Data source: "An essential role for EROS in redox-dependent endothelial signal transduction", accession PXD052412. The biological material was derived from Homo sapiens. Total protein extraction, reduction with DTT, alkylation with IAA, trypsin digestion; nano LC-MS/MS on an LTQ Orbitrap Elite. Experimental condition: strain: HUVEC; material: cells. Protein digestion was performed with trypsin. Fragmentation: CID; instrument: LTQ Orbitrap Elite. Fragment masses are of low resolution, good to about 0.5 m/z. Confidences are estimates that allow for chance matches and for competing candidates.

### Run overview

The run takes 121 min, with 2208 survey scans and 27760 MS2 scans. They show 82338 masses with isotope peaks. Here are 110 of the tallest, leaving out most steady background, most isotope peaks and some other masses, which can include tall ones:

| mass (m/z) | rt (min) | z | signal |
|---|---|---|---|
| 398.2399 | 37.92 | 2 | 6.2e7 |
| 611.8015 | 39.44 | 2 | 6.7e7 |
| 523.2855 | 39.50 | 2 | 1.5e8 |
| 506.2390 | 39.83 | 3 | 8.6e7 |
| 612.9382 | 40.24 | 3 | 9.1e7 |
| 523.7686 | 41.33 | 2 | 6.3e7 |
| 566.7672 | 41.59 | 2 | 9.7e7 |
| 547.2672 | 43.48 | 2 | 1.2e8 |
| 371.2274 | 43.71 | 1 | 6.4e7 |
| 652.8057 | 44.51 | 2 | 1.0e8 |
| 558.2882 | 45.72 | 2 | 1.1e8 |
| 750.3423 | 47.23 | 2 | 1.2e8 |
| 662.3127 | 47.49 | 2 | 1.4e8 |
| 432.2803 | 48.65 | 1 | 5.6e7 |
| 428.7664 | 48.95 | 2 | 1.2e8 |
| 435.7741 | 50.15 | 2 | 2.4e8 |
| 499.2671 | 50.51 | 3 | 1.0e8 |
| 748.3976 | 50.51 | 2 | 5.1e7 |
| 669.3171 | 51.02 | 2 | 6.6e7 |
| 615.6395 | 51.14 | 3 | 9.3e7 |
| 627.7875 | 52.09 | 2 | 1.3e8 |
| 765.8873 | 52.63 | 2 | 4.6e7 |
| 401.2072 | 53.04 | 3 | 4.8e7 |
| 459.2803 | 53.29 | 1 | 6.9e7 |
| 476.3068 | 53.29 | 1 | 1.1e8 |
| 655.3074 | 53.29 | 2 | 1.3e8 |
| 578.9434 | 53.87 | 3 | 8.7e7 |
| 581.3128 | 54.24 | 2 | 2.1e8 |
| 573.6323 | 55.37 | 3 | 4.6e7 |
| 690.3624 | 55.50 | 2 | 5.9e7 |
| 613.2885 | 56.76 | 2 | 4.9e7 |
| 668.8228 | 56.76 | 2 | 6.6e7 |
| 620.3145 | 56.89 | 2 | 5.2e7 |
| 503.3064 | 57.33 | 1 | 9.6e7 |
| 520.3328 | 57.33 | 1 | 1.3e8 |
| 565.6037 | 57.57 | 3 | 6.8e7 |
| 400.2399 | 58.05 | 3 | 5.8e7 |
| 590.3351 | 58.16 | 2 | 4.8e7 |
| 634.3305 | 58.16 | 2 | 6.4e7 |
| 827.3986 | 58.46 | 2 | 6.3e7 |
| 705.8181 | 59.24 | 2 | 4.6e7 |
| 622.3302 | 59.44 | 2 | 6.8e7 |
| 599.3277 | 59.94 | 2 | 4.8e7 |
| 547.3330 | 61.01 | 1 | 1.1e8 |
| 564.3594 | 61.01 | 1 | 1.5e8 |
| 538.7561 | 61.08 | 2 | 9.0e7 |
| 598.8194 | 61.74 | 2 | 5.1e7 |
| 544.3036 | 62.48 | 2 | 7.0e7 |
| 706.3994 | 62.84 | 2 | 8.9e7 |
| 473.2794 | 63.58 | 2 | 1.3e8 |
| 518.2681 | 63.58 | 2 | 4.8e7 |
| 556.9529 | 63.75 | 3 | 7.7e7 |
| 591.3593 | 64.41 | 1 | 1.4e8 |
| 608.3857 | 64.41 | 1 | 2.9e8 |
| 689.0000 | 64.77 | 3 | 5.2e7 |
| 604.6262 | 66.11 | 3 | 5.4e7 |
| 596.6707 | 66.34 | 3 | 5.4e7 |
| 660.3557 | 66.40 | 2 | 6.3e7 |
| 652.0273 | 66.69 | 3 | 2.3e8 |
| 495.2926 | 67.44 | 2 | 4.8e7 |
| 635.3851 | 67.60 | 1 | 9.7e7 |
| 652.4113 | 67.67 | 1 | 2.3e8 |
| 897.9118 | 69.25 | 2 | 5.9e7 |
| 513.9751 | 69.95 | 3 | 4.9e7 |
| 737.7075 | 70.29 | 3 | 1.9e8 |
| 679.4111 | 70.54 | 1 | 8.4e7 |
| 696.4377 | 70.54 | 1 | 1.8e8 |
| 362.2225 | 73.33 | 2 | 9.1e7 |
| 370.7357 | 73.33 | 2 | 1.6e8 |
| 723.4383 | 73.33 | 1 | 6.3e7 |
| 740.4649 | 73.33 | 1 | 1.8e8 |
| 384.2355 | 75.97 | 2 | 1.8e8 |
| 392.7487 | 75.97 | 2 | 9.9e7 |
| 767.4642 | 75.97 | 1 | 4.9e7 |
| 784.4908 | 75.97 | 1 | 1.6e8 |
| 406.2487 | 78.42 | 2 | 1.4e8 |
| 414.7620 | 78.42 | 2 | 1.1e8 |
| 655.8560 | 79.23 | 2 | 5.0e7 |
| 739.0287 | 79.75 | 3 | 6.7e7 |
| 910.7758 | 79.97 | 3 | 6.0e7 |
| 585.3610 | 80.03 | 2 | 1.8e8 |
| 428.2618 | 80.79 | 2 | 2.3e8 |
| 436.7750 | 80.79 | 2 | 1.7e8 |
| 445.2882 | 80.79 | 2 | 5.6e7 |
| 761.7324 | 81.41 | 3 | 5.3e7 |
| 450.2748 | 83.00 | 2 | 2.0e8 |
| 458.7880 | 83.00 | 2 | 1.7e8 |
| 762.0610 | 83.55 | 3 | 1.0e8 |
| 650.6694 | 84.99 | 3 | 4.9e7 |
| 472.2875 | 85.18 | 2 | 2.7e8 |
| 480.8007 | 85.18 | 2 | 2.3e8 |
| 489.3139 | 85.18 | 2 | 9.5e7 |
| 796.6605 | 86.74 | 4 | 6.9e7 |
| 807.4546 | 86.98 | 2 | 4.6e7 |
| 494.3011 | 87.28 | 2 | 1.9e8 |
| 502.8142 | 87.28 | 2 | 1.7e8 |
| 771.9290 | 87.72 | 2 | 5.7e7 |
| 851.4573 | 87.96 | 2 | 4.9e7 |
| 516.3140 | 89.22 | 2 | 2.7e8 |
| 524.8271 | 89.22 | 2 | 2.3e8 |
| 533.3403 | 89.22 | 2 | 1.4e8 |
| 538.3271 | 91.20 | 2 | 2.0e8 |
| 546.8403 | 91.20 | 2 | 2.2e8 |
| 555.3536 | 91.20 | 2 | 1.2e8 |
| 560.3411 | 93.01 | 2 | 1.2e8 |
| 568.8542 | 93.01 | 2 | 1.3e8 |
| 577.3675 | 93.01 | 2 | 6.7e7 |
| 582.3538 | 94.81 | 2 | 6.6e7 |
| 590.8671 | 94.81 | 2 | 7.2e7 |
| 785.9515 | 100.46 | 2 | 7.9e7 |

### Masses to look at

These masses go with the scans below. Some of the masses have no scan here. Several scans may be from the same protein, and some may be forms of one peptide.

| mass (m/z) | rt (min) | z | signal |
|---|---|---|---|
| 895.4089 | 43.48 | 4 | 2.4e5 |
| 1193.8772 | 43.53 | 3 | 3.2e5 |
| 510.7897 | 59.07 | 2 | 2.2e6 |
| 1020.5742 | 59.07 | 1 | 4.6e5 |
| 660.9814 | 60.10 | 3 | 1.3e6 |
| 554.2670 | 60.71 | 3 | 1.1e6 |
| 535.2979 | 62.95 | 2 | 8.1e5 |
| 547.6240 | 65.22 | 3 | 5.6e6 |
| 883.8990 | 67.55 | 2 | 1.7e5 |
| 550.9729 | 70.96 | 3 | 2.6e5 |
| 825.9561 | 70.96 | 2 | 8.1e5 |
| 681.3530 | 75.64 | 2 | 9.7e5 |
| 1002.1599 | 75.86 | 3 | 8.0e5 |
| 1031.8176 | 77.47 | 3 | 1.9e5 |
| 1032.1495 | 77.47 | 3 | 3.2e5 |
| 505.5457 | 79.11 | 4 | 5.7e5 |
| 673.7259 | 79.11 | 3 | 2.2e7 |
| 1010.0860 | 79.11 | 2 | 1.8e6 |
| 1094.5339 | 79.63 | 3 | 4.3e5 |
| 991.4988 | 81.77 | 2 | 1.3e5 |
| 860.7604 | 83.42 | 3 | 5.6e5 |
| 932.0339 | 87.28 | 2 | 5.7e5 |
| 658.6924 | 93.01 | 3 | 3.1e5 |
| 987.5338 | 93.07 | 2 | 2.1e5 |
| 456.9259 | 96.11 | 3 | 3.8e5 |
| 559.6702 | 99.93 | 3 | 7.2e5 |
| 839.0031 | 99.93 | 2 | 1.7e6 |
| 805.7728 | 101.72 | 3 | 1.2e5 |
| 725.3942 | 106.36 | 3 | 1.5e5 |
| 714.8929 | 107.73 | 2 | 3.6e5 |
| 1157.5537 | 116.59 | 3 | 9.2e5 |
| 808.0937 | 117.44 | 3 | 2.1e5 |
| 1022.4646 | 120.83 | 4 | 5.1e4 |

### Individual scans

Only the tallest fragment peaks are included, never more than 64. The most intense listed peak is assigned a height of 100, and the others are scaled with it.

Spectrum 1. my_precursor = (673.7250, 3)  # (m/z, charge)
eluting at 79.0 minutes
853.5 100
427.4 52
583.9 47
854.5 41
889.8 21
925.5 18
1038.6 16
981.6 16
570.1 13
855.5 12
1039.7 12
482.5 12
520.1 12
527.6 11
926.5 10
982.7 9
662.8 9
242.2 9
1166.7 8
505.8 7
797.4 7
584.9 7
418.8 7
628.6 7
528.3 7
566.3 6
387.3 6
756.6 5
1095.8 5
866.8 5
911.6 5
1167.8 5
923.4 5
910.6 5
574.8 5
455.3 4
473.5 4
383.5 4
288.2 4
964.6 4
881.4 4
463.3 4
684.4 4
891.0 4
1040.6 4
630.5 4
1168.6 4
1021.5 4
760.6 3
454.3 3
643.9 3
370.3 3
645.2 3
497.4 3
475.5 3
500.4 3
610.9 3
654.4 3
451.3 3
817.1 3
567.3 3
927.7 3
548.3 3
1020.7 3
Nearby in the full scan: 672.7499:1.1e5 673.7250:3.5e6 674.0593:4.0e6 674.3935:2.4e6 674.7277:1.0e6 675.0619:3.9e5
Matched peaks:
  242.2 b2
  288.2 y2
  370.3 y3-NH3
  387.3 y3
  427.4 y7++
  451.3 b4-NH3
  463.3 b8++
  500.4 y4
  520.1 b9++
  566.3 b5-NH3
  583.9 b10++
  628.6 y5
  662.8 y11++
  756.6 y6
  760.6 b13++
  797.4 b7
  817.1 b14++
  853.5 y7
  854.5 y7 iso1
  889.8 y15++
  925.5 b8
  926.5 b8 iso1
  964.6 y8-NH3
  981.6 y8
  982.7 y8 iso1
  1038.6 b9
  1039.7 b9 iso1
  1166.7 b10
  1167.8 b10 iso1
Call: LKPEDITQIQPQQLVLR (near certain)
Source protein: Integrin beta-1 (ITGB1, P05556)

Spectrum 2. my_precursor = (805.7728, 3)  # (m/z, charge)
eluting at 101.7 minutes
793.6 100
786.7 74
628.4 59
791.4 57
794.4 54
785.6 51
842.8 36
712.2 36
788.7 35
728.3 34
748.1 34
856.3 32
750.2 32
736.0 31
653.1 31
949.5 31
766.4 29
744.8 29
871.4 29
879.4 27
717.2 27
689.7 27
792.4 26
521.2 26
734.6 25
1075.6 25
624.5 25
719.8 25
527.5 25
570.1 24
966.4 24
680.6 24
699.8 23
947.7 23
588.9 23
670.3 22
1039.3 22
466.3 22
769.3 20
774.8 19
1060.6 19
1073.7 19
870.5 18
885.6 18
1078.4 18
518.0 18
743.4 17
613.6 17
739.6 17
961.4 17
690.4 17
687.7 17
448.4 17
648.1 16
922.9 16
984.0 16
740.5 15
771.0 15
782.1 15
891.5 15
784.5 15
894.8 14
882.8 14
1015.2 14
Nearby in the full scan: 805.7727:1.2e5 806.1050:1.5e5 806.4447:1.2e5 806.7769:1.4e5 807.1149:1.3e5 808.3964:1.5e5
Matched peaks:
  628.4 y6
  766.4 b6
  786.7 b13++
  879.4 b7
  882.8 y16++
Call: YVWAMDLRPELPTTLGPVSLR selected as M+1 (toss-up)
Source protein: Piezo-type mechanosensitive ion channel component 1 (PIEZO1, Q92508), if the peptide is right

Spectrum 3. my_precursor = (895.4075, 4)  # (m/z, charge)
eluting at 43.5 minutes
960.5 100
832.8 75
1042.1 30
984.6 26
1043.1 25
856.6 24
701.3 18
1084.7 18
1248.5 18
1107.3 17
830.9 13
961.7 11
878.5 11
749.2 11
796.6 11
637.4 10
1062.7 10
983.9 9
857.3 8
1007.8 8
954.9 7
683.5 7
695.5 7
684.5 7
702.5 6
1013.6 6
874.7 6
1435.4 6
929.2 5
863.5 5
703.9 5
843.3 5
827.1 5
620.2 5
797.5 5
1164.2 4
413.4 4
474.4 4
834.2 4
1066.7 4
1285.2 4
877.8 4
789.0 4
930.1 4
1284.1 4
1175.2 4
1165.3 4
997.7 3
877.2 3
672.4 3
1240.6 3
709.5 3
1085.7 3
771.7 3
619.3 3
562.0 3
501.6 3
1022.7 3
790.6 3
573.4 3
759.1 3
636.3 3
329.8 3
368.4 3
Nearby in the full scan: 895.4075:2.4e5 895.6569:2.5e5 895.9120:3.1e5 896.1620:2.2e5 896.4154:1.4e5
Matched peaks:
  701.3 b7
  702.5 b7 iso1
  832.8 y23+++
  857.3 a9
  929.2 y17++
  960.5 y27+++
  983.9 y28+++
  984.6 y18-H2O++
  1013.6 b10
  1042.1 y19++
  1248.5 y23++
Call: AQETEAAPSQAPADEPEPESAAAQSQENQDTRPK (very likely)
Source protein: Melanoma-associated antigen D2 (MAGED2, Q9UNF1)

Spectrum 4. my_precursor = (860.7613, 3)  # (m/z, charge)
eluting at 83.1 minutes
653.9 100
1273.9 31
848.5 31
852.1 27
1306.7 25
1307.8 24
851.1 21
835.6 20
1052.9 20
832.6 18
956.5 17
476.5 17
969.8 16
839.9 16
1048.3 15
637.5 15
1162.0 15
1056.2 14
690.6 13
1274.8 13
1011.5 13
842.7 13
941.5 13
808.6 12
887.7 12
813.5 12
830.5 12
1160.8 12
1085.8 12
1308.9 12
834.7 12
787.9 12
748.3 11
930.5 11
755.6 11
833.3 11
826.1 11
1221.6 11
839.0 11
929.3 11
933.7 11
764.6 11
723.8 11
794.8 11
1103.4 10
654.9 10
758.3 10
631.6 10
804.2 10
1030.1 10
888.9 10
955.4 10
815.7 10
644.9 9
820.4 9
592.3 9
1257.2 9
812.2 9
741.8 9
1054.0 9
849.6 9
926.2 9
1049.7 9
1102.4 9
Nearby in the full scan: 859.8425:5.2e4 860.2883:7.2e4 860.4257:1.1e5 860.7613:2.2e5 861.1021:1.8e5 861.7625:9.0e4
Matched peaks: nothing assigned
Call: unidentified

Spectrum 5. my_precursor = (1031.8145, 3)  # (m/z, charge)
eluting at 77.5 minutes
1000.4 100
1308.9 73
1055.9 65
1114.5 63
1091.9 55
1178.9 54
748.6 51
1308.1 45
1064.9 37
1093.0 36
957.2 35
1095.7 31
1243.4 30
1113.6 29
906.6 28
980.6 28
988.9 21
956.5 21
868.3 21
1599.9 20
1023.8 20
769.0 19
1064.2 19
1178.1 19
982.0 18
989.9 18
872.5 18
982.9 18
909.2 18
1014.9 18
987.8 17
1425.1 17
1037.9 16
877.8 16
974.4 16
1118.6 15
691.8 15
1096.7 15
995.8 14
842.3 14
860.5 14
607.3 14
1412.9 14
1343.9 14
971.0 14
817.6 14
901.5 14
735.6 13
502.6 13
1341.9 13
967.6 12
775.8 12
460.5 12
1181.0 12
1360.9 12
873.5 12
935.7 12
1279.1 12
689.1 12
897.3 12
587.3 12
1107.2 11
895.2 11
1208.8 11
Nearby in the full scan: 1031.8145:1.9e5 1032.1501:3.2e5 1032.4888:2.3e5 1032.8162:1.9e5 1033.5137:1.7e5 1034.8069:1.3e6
Matched peaks:
  748.6 y14++
  868.3 b7
  897.3 y17-H2O++
  967.6 b8
  1000.4 y19++
  1064.2 y20++
  1091.9 y10
  1093.0 y10 iso1
  1095.7 b9
  1096.7 b9 iso1
  1113.6 y21++
  1308.1 y24++
  1412.9 b12
  1425.1 y13
Call: DSFEMEEVQSTEGEAPHVPATYQLGLTK (very likely)
Source protein: Protein ITPRID2 (ITPRID2, P28290)

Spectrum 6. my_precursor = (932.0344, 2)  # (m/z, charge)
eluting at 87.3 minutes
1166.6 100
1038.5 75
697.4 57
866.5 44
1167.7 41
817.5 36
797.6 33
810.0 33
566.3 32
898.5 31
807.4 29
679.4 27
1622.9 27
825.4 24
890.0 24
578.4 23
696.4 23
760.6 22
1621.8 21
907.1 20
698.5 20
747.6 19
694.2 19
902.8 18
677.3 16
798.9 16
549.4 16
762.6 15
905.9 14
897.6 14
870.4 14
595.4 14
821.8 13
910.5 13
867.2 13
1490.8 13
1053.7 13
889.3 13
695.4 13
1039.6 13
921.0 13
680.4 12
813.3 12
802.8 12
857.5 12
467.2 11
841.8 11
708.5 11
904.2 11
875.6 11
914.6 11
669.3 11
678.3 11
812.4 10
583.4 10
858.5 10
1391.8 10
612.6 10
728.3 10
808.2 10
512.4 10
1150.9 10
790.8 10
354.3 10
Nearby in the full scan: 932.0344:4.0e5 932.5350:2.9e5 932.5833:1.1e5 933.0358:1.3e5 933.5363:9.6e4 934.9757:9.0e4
Against scan 1, the neutral mass is about 156.10 Da lighter. Shared peaks include scan 1's b7, b9, b10 and b13++. Moved by the same mass: scan 1's y7 to 697.4 (y6 here), y8 to 825.4 (y7 here).
Matched peaks:
  566.3 b5-NH3
  583.4 b5
  679.4 b6-NH3 or y6-H2O
  696.4 b6
  697.4 y6
  698.5 y6 iso1
  760.6 b13++
  797.6 b7
  807.4 y7-H2O
  825.4 y7
  866.5 b15++ or y15-H2O++
  875.6 y15++
  1038.5 b9
  1039.6 b9 iso1
  1166.6 b10
  1167.7 y10
  1391.8 b12
  1621.8 y14
Call: LKPEDITQIQPQQLVL (near certain)
Source protein: Integrin beta-1 (ITGB1, P05556)

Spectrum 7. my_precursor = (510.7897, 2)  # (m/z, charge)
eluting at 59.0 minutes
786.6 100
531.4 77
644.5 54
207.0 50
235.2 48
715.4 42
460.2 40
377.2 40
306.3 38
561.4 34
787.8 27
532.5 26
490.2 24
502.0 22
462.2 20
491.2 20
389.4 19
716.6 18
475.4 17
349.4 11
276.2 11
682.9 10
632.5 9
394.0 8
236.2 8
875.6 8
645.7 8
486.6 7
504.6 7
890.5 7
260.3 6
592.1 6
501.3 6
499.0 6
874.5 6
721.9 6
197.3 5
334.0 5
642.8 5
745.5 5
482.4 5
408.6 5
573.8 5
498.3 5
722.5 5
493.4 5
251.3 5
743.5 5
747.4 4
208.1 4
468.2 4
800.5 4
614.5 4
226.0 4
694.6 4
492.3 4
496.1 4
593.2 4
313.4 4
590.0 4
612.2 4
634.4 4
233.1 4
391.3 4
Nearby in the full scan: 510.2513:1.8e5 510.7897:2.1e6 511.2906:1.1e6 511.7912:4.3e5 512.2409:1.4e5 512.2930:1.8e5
Matched peaks:
  207.0 a2
  235.2 b2
  276.2 y2
  306.3 b3
  349.4 a4 or y7-H2O++
  377.2 b4
  389.4 y3
  460.2 y4
  475.4 y9++
  490.2 b5
  502.0 prec-H2O++
  531.4 y5
  532.5 y5 iso1
  561.4 b6
  614.5 b7-H2O
  632.5 b7
  644.5 y6
  645.7 y6 iso1
  715.4 y7
  745.5 b8
  786.6 y8
  787.8 y8 iso1
  874.5 b9
Call: AYAALAALEK (near certain)
Source protein: Interleukin enhancer-binding factor 3 (ILF3, Q12906)

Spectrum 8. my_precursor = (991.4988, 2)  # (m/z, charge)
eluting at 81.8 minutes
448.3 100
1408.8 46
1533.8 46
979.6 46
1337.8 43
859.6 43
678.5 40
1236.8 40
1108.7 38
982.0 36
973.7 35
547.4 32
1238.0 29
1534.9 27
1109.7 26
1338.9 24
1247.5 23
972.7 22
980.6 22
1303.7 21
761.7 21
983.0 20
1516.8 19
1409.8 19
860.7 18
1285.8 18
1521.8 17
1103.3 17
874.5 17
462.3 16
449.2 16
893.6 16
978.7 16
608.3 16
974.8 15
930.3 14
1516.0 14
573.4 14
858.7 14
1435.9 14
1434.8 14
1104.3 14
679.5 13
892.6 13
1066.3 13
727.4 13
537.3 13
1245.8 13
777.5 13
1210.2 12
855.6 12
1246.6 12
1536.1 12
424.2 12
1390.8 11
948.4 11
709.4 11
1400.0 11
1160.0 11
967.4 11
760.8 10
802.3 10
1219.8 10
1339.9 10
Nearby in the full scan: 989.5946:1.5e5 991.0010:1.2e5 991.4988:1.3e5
Matched peaks:
  448.3 y4
  449.2 y4 iso1
  547.4 y5
  573.4 b6
  678.5 y6
  679.5 y6 iso1
  727.4 b8-H2O
  761.7 y14++
  777.5 y7
  855.6 b9-H2O
  874.5 y8-H2O
  892.6 y8
  979.6 y9
  980.6 y9 iso1
  982.0 prec-H2O++
  1108.7 y10
  1109.7 y10 iso1
  1219.8 y11-NH3
  1236.8 y11
  1238.0 y11 iso1
  1285.8 b13-H2O
  1303.7 b13
  1337.8 y12
  1338.9 y12 iso1
  1390.8 y13-H2O
  1408.8 y13
  1409.8 y13 iso1
  1434.8 b14
  1435.9 b14 iso1
  1516.0 b15-H2O
  1516.8 b15-NH3
  1521.8 y14
  1533.8 b15
  1534.9 b15 iso1
Call: STASLLATQESDVMVGPFK selected as M+1 (very likely)
Source protein: PALM2-AKAP2 fusion protein (PALM2AKAP2, Q9Y2D5)

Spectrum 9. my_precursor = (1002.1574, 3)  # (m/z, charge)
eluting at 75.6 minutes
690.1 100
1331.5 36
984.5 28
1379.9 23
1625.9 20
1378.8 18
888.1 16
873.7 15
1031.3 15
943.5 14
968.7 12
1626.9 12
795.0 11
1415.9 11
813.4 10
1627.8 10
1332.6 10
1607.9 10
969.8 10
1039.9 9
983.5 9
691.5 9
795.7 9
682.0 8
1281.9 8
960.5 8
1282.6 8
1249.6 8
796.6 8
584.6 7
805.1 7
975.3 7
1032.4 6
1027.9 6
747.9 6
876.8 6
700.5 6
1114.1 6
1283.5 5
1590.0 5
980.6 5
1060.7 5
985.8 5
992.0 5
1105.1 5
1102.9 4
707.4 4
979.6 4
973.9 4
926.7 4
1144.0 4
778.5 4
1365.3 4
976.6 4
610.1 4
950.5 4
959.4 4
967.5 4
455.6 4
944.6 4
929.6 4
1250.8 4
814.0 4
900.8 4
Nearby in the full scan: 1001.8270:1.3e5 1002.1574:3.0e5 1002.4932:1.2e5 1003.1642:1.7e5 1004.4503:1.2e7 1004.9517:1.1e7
Matched peaks:
  690.1 y11++
  778.5 y6-H2O
  795.0 y13++
  813.4 b15++
  876.8 y14++
  888.1 y23+++
  943.5 y7
  944.6 y7 iso1
  1031.3 b19++
  1039.9 y18++
  1281.9 y10
  1331.5 y23++
  1378.8 y11
  1607.9 b15-H2O
  1625.9 b15
  1626.9 b15 iso1
Call: ENVPENSRPATGYPLPPQIFNESQYR selected as M+1 (toss-up); or ENVPENSRPATGYPLPPQ(deam)IFNESQYR (long shot); or EN(deam)VPENSRPATGYPLPPQIFNESQYR (long shot)
Source protein: Adapter SH3BGRL (SH3BGRL, O75368)

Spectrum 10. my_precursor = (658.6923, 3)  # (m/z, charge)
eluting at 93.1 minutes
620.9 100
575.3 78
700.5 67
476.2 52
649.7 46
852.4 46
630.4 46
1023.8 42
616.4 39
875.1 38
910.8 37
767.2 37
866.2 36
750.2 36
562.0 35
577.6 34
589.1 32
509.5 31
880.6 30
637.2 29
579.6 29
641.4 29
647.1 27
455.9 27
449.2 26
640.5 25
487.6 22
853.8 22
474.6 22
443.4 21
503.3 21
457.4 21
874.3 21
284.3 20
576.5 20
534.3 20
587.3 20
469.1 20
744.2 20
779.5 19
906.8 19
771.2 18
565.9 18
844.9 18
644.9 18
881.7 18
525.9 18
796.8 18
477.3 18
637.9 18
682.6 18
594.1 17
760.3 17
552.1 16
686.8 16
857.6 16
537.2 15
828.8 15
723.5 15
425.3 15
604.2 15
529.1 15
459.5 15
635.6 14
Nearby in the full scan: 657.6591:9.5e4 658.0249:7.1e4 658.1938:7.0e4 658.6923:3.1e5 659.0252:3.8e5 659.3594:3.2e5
Matched peaks:
  443.4 b4
  455.9 b8++
  476.2 y4
  477.3 y4 iso1
  503.3 b9-H2O++
  562.0 b10++
  575.3 y5
  576.5 y5 iso1
  700.5 b12++
  750.2 b13++
  852.4 y7
Call: LLSEPQELLVNYVSDVR (near certain)
Source protein: Cell surface glycoprotein MUC18 (MCAM, P43121)

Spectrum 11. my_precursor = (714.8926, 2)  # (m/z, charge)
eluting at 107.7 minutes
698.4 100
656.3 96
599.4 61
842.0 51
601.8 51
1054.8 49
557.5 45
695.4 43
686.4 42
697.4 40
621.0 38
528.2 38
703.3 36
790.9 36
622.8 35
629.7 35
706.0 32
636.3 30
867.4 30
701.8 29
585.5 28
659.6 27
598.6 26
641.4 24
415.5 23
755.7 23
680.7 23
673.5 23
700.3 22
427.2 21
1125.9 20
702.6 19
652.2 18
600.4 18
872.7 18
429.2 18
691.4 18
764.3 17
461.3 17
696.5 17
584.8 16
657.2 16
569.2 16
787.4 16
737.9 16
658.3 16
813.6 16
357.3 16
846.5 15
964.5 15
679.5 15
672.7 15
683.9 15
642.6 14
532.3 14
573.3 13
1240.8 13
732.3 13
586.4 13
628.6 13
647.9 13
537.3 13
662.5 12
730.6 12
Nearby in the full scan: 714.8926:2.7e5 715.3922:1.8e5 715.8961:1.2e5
Matched peaks:
  357.3 y4-H2O
  429.2 b4
  557.5 b5
  695.4 b7-H2O
  696.5 b7-H2O iso1
  706.0 prec-H2O++
  872.7 y9
  1054.8 b10
  1125.9 b11
  1240.8 b12
Call: ALMLQGVDLLADAV (likely)
Source protein: 60 kDa heat shock protein, mitochondrial (HSPD1, P10809), if the peptide is right

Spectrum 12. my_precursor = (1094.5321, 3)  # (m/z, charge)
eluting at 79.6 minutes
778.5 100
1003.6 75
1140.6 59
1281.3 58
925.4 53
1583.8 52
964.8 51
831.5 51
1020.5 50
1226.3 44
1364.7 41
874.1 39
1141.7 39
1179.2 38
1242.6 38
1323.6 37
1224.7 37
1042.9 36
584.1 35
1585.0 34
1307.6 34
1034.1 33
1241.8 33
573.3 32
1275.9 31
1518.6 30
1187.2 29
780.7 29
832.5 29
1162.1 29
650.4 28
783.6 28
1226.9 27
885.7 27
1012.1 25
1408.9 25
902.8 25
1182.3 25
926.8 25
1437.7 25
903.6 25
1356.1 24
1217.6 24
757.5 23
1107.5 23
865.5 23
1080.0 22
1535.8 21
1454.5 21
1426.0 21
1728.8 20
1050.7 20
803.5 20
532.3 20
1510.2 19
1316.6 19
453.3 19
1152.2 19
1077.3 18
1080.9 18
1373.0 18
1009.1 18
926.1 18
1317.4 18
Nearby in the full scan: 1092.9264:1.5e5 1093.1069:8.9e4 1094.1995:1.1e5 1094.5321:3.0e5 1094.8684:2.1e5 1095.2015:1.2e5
Matched peaks:
  650.4 y5
  778.5 y7
  783.6 y15-H2O++
  803.5 a7
  831.5 b7
  832.5 b7 iso1
  874.1 y16++
  925.4 y8
  964.8 b18++
  1003.6 b9
  1012.1 b19-H2O++
  1140.6 y10
  1141.7 y10 iso1
  1179.2 b22++
  1226.3 y23++
  1241.8 y11
  1275.9 y24++
  1281.3 b24++
  1316.6 b25++
  1373.0 b26++
  1535.8 b14
  1583.8 y15
  1585.0 y15 iso1
Call: TKEEMIVATSQ(deam)TSQYGGDLTNTFGAIQYAR (long shot); or TKEEMIVATSQTSQ(deam)YGGDLTNTFGAIQYAR (long shot); or TKEEMIVATSQTSQYGGDLTN(deam)TFGAIQYAR (long shot); or TKEEMIVATSQTSQYGGDLTNTFGAIQYAR selected as M+1 (long shot)
Source protein: Integrin alpha-2 (ITGA2, P17301)

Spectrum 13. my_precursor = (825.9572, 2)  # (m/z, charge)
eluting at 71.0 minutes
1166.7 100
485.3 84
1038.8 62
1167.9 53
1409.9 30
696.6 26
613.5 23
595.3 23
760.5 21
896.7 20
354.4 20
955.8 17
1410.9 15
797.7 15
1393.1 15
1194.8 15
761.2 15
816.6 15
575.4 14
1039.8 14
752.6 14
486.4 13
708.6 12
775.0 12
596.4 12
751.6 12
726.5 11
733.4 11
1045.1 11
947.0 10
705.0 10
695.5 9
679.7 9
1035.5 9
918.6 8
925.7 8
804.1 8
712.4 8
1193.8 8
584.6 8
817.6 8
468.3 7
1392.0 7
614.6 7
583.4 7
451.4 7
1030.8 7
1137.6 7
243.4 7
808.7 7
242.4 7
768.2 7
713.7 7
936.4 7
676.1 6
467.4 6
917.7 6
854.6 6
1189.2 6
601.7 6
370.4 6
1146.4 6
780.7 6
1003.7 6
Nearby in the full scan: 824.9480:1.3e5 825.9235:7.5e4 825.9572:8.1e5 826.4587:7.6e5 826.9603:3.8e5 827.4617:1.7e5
Relative to scan 6, the neutral mass is about 212.15 Da lighter. Recurring here: that scan's b5, b6, b7, b9 and b10. Shifted by that mass: scan 6's y6 to 485.3 (y4 here), y7 to 613.5 (y5 here), y10 to 955.8 (y8 here), y14 to 1409.9 (y12 here).
Matched peaks:
  243.4 y2-NH3
  370.4 y3-H2O
  451.4 b4-NH3
  467.4 y4-H2O
  485.3 y4
  486.4 y4 iso1
  583.4 b5
  613.5 y5
  614.6 y5 iso1
  679.7 b6-NH3
  696.6 b6
  708.6 y6-H2O
  726.5 y6
  780.7 b7-NH3
  797.7 b7
  854.6 y7
  925.7 b8
  955.8 y8
  1038.8 b9
  1039.8 b9 iso1
  1166.7 b10
  1167.9 b10 iso1
  1409.9 y12
  1410.9 y12 iso1
Call: LKPEDITQIQPQQL (near certain)
Source protein: Integrin beta-1 (ITGB1, P05556)

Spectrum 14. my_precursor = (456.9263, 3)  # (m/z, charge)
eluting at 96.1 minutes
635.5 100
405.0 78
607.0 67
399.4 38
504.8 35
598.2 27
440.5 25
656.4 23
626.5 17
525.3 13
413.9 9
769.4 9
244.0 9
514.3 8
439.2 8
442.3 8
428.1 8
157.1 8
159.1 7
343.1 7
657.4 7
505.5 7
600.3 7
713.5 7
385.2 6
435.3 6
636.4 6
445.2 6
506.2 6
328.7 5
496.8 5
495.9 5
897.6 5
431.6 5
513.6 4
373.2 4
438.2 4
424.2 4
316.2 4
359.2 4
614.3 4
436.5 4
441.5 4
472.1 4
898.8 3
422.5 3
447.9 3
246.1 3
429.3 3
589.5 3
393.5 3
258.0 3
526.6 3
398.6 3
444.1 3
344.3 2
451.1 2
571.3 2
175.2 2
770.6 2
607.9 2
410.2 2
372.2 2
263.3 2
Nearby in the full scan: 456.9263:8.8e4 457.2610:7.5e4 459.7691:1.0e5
Matched peaks:
  159.1 imm. W
  175.2 y1
  405.0 y9+++
  439.2 b8-H2O++
  504.8 b9++
  514.3 y8++
  571.3 y4
  598.2 b10++ or y9-NH3++
  607.0 y9++
  635.5 y10++
Call: VGWKRGNPIWR (near certain)
Source protein: tRNA (guanosine(18)-2'-O)-methyltransferase TARBP1 (TARBP1, Q13395)

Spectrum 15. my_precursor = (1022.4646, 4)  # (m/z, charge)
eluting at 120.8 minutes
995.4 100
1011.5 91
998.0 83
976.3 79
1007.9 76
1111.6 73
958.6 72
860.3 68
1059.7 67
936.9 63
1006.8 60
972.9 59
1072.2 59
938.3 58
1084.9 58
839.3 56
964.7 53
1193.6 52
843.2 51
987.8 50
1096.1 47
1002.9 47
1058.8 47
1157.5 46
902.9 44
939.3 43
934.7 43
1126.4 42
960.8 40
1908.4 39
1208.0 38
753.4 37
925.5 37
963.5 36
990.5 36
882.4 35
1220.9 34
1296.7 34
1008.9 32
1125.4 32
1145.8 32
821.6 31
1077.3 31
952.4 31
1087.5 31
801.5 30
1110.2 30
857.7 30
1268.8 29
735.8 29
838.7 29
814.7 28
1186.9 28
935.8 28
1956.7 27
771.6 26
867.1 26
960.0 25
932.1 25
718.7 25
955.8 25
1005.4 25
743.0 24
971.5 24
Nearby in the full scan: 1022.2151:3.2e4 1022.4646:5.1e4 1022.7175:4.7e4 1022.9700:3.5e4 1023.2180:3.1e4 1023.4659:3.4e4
Matched peaks:
  814.7 b15++
  1059.7 y19++
  1111.6 y9
  1268.8 b12
  1956.7 b36++
Call: SLGQNPTEAELQDMINEVDADGN(deam)GTIDFPEFLTM(ox)MAR (long shot); or SLGQNPTEAELQDMINEVDADGN(deam)GTIDFPEFLTMM(ox)AR (long shot); or SLGQNPTEAELQDMINEVDADGNGTIDFPEFLTM(ox)MAR selected as M+1 (long shot)
Source protein: Calmodulin-1 (CALM1, P0DP23), if the peptide is right

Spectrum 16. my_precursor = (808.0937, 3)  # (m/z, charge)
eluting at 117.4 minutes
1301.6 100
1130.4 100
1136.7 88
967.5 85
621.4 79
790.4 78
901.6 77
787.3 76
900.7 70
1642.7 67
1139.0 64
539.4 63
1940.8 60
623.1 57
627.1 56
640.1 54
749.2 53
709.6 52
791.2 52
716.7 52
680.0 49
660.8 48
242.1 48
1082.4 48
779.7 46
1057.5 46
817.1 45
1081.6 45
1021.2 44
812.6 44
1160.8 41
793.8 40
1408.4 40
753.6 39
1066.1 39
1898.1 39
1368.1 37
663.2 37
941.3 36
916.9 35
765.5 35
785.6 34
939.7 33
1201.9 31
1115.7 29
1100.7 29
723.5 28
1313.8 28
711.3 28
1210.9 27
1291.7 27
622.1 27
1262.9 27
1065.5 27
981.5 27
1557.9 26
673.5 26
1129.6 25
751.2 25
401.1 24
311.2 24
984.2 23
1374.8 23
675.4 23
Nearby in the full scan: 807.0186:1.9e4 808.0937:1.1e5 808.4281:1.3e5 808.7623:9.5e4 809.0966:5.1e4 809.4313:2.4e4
Matched peaks:
  242.1 b2
  539.4 b5
  723.5 y6
  793.8 b14++
  984.2 b18-H2O++ or y8
  1065.5 b19-H2O++
  1129.6 b20-H2O++
  1139.0 b20++
  1210.9 b11
  1557.9 a14
  1898.1 b17
Call: LQALIYPVLQALDFNTPSYQQ (likely)
Source protein: Neutral cholesterol ester hydrolase 1 (NCEH1, Q6PIU2), if the peptide is right

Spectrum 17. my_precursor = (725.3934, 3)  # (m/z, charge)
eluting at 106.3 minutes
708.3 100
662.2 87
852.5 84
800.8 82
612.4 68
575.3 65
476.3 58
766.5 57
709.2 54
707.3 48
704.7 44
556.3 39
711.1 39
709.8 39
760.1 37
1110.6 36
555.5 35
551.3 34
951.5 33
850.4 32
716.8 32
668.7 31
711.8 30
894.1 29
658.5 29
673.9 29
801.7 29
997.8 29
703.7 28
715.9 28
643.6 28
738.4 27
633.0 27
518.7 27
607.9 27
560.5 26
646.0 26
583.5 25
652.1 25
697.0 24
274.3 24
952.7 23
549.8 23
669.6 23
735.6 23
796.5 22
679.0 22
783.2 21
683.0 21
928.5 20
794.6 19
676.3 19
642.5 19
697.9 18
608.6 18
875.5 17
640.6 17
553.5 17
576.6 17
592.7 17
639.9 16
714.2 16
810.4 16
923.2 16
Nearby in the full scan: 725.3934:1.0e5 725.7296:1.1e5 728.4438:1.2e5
Compared with scan 10, the neutral mass is about 200.10 Da heavier. Recurring here: that scan's y4, y5 and y7. Shifted by that mass, divided by the ion's charge: scan 10's b8++ to 556.3 (b10++ here), b10++ to 662.2 (b12++ here), b12++ to 800.8 (b14++ here), b13++ to 850.4 (b15++ here).
Matched peaks:
  274.3 y2
  476.3 y4
  556.3 b10++
  575.3 y5
  612.4 b11++
  662.2 b12++
  738.4 y6
  766.5 y13++
  800.8 b14++
  850.4 b15++
  852.5 y7
  951.5 y8
  952.7 y8 iso1
  1110.6 b10
Call: ISLLSEPQELLVNYVSDVR (near certain)
Source protein: Cell surface glycoprotein MUC18 (MCAM, P43121)

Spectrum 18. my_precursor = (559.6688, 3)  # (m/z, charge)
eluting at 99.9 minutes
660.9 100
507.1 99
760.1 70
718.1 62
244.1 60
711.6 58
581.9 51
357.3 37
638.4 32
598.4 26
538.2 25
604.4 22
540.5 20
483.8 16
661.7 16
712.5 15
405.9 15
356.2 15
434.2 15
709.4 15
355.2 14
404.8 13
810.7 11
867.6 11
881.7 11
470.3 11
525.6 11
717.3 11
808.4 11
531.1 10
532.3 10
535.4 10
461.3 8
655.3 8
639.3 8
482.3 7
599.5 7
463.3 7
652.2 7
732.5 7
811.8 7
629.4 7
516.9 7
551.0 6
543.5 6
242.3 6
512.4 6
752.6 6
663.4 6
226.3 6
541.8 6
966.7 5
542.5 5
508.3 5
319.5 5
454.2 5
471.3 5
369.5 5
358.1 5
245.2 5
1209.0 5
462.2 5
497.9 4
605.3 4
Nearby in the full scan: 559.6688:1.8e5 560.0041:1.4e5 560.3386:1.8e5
Matched peaks:
  226.3 y2-H2O
  244.1 y2
  357.3 y3
  358.1 y3 iso1
  369.5 b4
  405.9 y7++
  434.2 b9++
  470.3 y4
  482.3 b5
  483.8 b10++
  535.4 b6-H2O
  540.5 b11++
  598.4 y5 or y11++
  604.4 b12++
  655.3 y12++
  660.9 b13++
  711.6 y6
  712.5 y6 iso1
  760.1 y14++
  810.7 y7
  811.8 y7 iso1
  867.6 b9
  881.7 y8
  966.7 b10
Call: SAPLIADQAVLQLLPK (near certain)
Source protein: Neutral cholesterol ester hydrolase 1 (NCEH1, Q6PIU2)

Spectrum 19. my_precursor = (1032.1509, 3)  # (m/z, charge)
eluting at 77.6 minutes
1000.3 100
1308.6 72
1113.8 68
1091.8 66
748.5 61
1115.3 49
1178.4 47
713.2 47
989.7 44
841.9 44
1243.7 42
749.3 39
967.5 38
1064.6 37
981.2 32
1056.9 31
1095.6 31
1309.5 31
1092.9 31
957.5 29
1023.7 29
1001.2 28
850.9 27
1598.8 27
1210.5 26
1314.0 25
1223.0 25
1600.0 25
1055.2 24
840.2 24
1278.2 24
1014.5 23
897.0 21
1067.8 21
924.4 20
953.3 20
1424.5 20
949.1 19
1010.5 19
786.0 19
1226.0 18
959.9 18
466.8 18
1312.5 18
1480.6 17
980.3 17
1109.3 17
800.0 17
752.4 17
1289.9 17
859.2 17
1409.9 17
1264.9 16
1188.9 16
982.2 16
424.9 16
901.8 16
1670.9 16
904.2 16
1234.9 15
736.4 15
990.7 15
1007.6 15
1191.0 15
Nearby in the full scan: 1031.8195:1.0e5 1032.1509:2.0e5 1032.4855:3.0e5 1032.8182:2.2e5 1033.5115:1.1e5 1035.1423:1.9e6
Matched peaks:
  800.0 b14++
  841.9 y16++
  924.4 y8
  967.5 b8
  1000.3 y19++
  1064.6 y20++
  1095.6 b9
  1308.6 y24++
  1424.5 b26++
  1598.8 b14
Call: DSFEMEEVQSTEGEAPHVPATYQ(deam)LGLTK (toss-up); or DSFEMEEVQSTEGEAPHVPATYQLGLTK selected as M+1 (long shot); or DSFEMEEVQ(deam)STEGEAPHVPATYQLGLTK (long shot)
Source protein: Protein ITPRID2 (ITPRID2, P28290), if the peptide is right

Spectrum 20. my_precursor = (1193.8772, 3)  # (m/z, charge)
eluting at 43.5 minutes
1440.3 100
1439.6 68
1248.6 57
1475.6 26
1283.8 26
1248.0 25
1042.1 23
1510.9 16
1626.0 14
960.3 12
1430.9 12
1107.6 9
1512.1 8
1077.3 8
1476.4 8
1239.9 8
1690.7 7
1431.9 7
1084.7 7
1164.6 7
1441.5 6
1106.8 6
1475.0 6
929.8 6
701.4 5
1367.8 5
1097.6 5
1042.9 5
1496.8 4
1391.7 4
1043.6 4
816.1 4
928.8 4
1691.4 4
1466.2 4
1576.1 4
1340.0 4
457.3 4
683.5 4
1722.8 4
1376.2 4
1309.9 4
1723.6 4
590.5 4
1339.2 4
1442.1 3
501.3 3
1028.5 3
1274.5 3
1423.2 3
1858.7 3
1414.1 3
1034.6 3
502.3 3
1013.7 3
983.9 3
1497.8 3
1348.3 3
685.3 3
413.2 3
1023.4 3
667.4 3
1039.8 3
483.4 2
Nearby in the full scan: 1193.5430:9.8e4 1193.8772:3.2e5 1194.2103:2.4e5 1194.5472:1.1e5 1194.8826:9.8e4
Matched peaks:
  413.2 b4-NH3
  483.4 y4-H2O
  501.3 y4
  701.4 b7
  1248.6 y23++
  1283.8 y24++
  1348.3 y25++
  1367.8 b14
  1391.7 y26++
  1440.3 y27++
  1475.6 y28++
  1496.8 b15
  1497.8 b15 iso1
  1510.9 y29++
  1576.1 y30++
  1626.0 y31++
  1690.7 y32++
  1722.8 b17
  1723.6 b17 iso1
Call: AQETEAAPSQAPADEPEPESAAAQSQEN(deam)QDTRPK (long shot); or AQETEAAPSQAPADEPEPESAAAQSQENQDTRPK selected as M+1 (long shot); or AQETEAAPSQAPADEPEPESAAAQ(deam)SQENQDTRPK (long shot); or AQETEAAPSQAPADEPEPESAAAQSQ(deam)ENQDTRPK (long shot)
Source protein: Melanoma-associated antigen D2 (MAGED2, Q9UNF1), if the peptide is right

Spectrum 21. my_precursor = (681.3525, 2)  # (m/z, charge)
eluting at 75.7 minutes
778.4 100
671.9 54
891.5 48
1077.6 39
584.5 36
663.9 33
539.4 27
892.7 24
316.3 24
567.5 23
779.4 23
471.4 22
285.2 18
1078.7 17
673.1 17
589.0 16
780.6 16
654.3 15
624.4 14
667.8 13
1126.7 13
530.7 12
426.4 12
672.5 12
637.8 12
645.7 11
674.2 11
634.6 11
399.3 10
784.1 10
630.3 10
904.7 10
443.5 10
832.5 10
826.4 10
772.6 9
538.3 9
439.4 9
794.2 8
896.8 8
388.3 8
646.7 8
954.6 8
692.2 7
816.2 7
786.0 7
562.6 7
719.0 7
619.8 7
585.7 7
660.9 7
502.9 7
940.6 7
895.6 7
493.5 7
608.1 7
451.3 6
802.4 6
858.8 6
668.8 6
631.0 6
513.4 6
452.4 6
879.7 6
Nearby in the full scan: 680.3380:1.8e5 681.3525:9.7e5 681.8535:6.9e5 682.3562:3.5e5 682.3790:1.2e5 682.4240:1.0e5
Matched peaks:
  285.2 b3
  471.4 b4
  539.4 y9++
  584.5 b5
  585.7 b5 iso1
  589.0 y10++
  671.9 prec-H2O++
  778.4 y7
  779.4 y7 iso1
  891.5 y8
  892.7 y8 iso1
  1077.6 y9
  1078.7 y9 iso1
Call: GQVWINGFN(deam)LGR (toss-up); or GQVWIN(deam)GFNLGR (long shot)
The site of the modification is ambiguous.
Source protein: Beta-galactosidase (GLB1, P16278) (or a close relative), if the peptide is right

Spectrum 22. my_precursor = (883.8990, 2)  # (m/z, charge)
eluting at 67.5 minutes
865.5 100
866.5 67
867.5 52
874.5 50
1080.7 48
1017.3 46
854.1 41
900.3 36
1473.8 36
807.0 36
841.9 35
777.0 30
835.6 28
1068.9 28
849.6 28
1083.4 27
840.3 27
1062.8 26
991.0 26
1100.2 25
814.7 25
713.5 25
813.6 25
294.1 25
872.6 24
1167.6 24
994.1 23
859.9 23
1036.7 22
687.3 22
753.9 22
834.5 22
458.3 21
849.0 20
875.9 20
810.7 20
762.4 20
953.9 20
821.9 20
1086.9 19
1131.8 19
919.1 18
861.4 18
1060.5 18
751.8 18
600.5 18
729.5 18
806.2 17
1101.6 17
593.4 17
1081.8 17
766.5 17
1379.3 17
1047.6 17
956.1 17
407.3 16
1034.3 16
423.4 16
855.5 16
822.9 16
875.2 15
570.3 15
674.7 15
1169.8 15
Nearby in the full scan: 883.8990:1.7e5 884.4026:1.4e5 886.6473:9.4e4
Matched peaks:
  294.1 y2
  407.3 y3
  593.4 y5
  600.5 b6
  687.3 b7
  766.5 b8-H2O
  854.1 y8
  874.5 prec-H2O++
  1080.7 y10
  1081.8 y10 iso1
  1167.6 y11
  1473.8 b15
Call: ISGNLDSPEGGFDAIM(ox)Q (long shot)
Source protein: Integrin beta-1 (ITGB1, P05556), if the peptide is right

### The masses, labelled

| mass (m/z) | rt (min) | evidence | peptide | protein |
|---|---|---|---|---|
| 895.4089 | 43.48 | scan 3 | AQETEAAPSQAPADEPEPESAAAQSQENQDTRPK | MAGED2 |
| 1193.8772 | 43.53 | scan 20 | AQETEAAPSQAPADEPEPESAAAQSQEN(deam)QDTRPK (only a guess) | MAGED2, if the peptide is right |
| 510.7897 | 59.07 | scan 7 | AYAALAALEK | ILF3 |
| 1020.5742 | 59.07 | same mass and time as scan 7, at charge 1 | AYAALAALEK | ILF3 |
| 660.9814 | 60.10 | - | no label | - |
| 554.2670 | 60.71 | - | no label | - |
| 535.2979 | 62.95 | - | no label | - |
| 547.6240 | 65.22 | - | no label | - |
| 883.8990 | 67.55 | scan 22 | ISGNLDSPEGGFDAIM(ox)Q (only a guess) | ITGB1, if the peptide is right |
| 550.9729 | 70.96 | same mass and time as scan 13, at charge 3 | LKPEDITQIQPQQL | ITGB1 |
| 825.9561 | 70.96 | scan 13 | LKPEDITQIQPQQL | ITGB1 |
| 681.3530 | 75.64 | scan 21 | GQVWINGFN(deam)LGR (only a guess) | GLB1 (or a close relative), if the peptide is right |
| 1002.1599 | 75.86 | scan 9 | ENVPENSRPATGYPLPPQIFNESQYR selected as M+1 (modification uncertain) | SH3BGRL |
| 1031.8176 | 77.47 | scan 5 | DSFEMEEVQSTEGEAPHVPATYQLGLTK | ITPRID2 |
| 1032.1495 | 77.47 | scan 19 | DSFEMEEVQSTEGEAPHVPATYQ(deam)LGLTK (only a guess) | ITPRID2, if the peptide is right |
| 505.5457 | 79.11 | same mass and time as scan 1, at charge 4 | LKPEDITQIQPQQLVLR | ITGB1 |
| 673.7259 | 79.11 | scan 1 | LKPEDITQIQPQQLVLR | ITGB1 |
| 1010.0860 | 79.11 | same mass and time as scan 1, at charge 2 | LKPEDITQIQPQQLVLR | ITGB1 |
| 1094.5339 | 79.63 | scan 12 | TKEEMIVATSQ(deam)TSQYGGDLTNTFGAIQYAR (modification uncertain) | ITGA2 |
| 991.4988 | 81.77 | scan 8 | STASLLATQESDVMVGPFK selected as M+1 | PALM2AKAP2 |
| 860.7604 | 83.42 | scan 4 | no label | - |
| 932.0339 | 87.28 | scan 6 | LKPEDITQIQPQQLVL | ITGB1 |
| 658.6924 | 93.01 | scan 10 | LLSEPQELLVNYVSDVR | MCAM |
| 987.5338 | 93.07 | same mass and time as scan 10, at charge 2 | LLSEPQELLVNYVSDVR | MCAM |
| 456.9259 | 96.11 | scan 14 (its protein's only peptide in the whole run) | VGWKRGNPIWR | TARBP1 (rests on one peptide) |
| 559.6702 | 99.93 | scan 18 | SAPLIADQAVLQLLPK | NCEH1 |
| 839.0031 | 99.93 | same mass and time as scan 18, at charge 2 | SAPLIADQAVLQLLPK | NCEH1 |
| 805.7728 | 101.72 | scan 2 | YVWAMDLRPELPTTLGPVSLR selected as M+1 (uncertain) | PIEZO1, if the peptide is right |
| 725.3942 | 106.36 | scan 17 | ISLLSEPQELLVNYVSDVR | MCAM |
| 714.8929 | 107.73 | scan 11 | ALMLQGVDLLADAV (uncertain) | HSPD1, if the peptide is right |
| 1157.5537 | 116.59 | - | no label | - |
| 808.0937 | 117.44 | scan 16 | LQALIYPVLQALDFNTPSYQQ (uncertain) | NCEH1, if the peptide is right |
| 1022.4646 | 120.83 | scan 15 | SLGQNPTEAELQDMINEVDADGN(deam)GTIDFPEFLTM(ox)MAR (only a guess) | CALM1, if the peptide is right |

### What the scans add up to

- Scans 1, 6 and 13: 3 peptides of Integrin beta-1 (ITGB1, P05556). These scans cover residues 106-122 of its 798 residues. Scan 22 may belong here too.
- Scans 10 and 17: 2 peptides of Cell surface glycoprotein MUC18 (MCAM, P43121). These scans cover residues 329-347 of its 646 residues.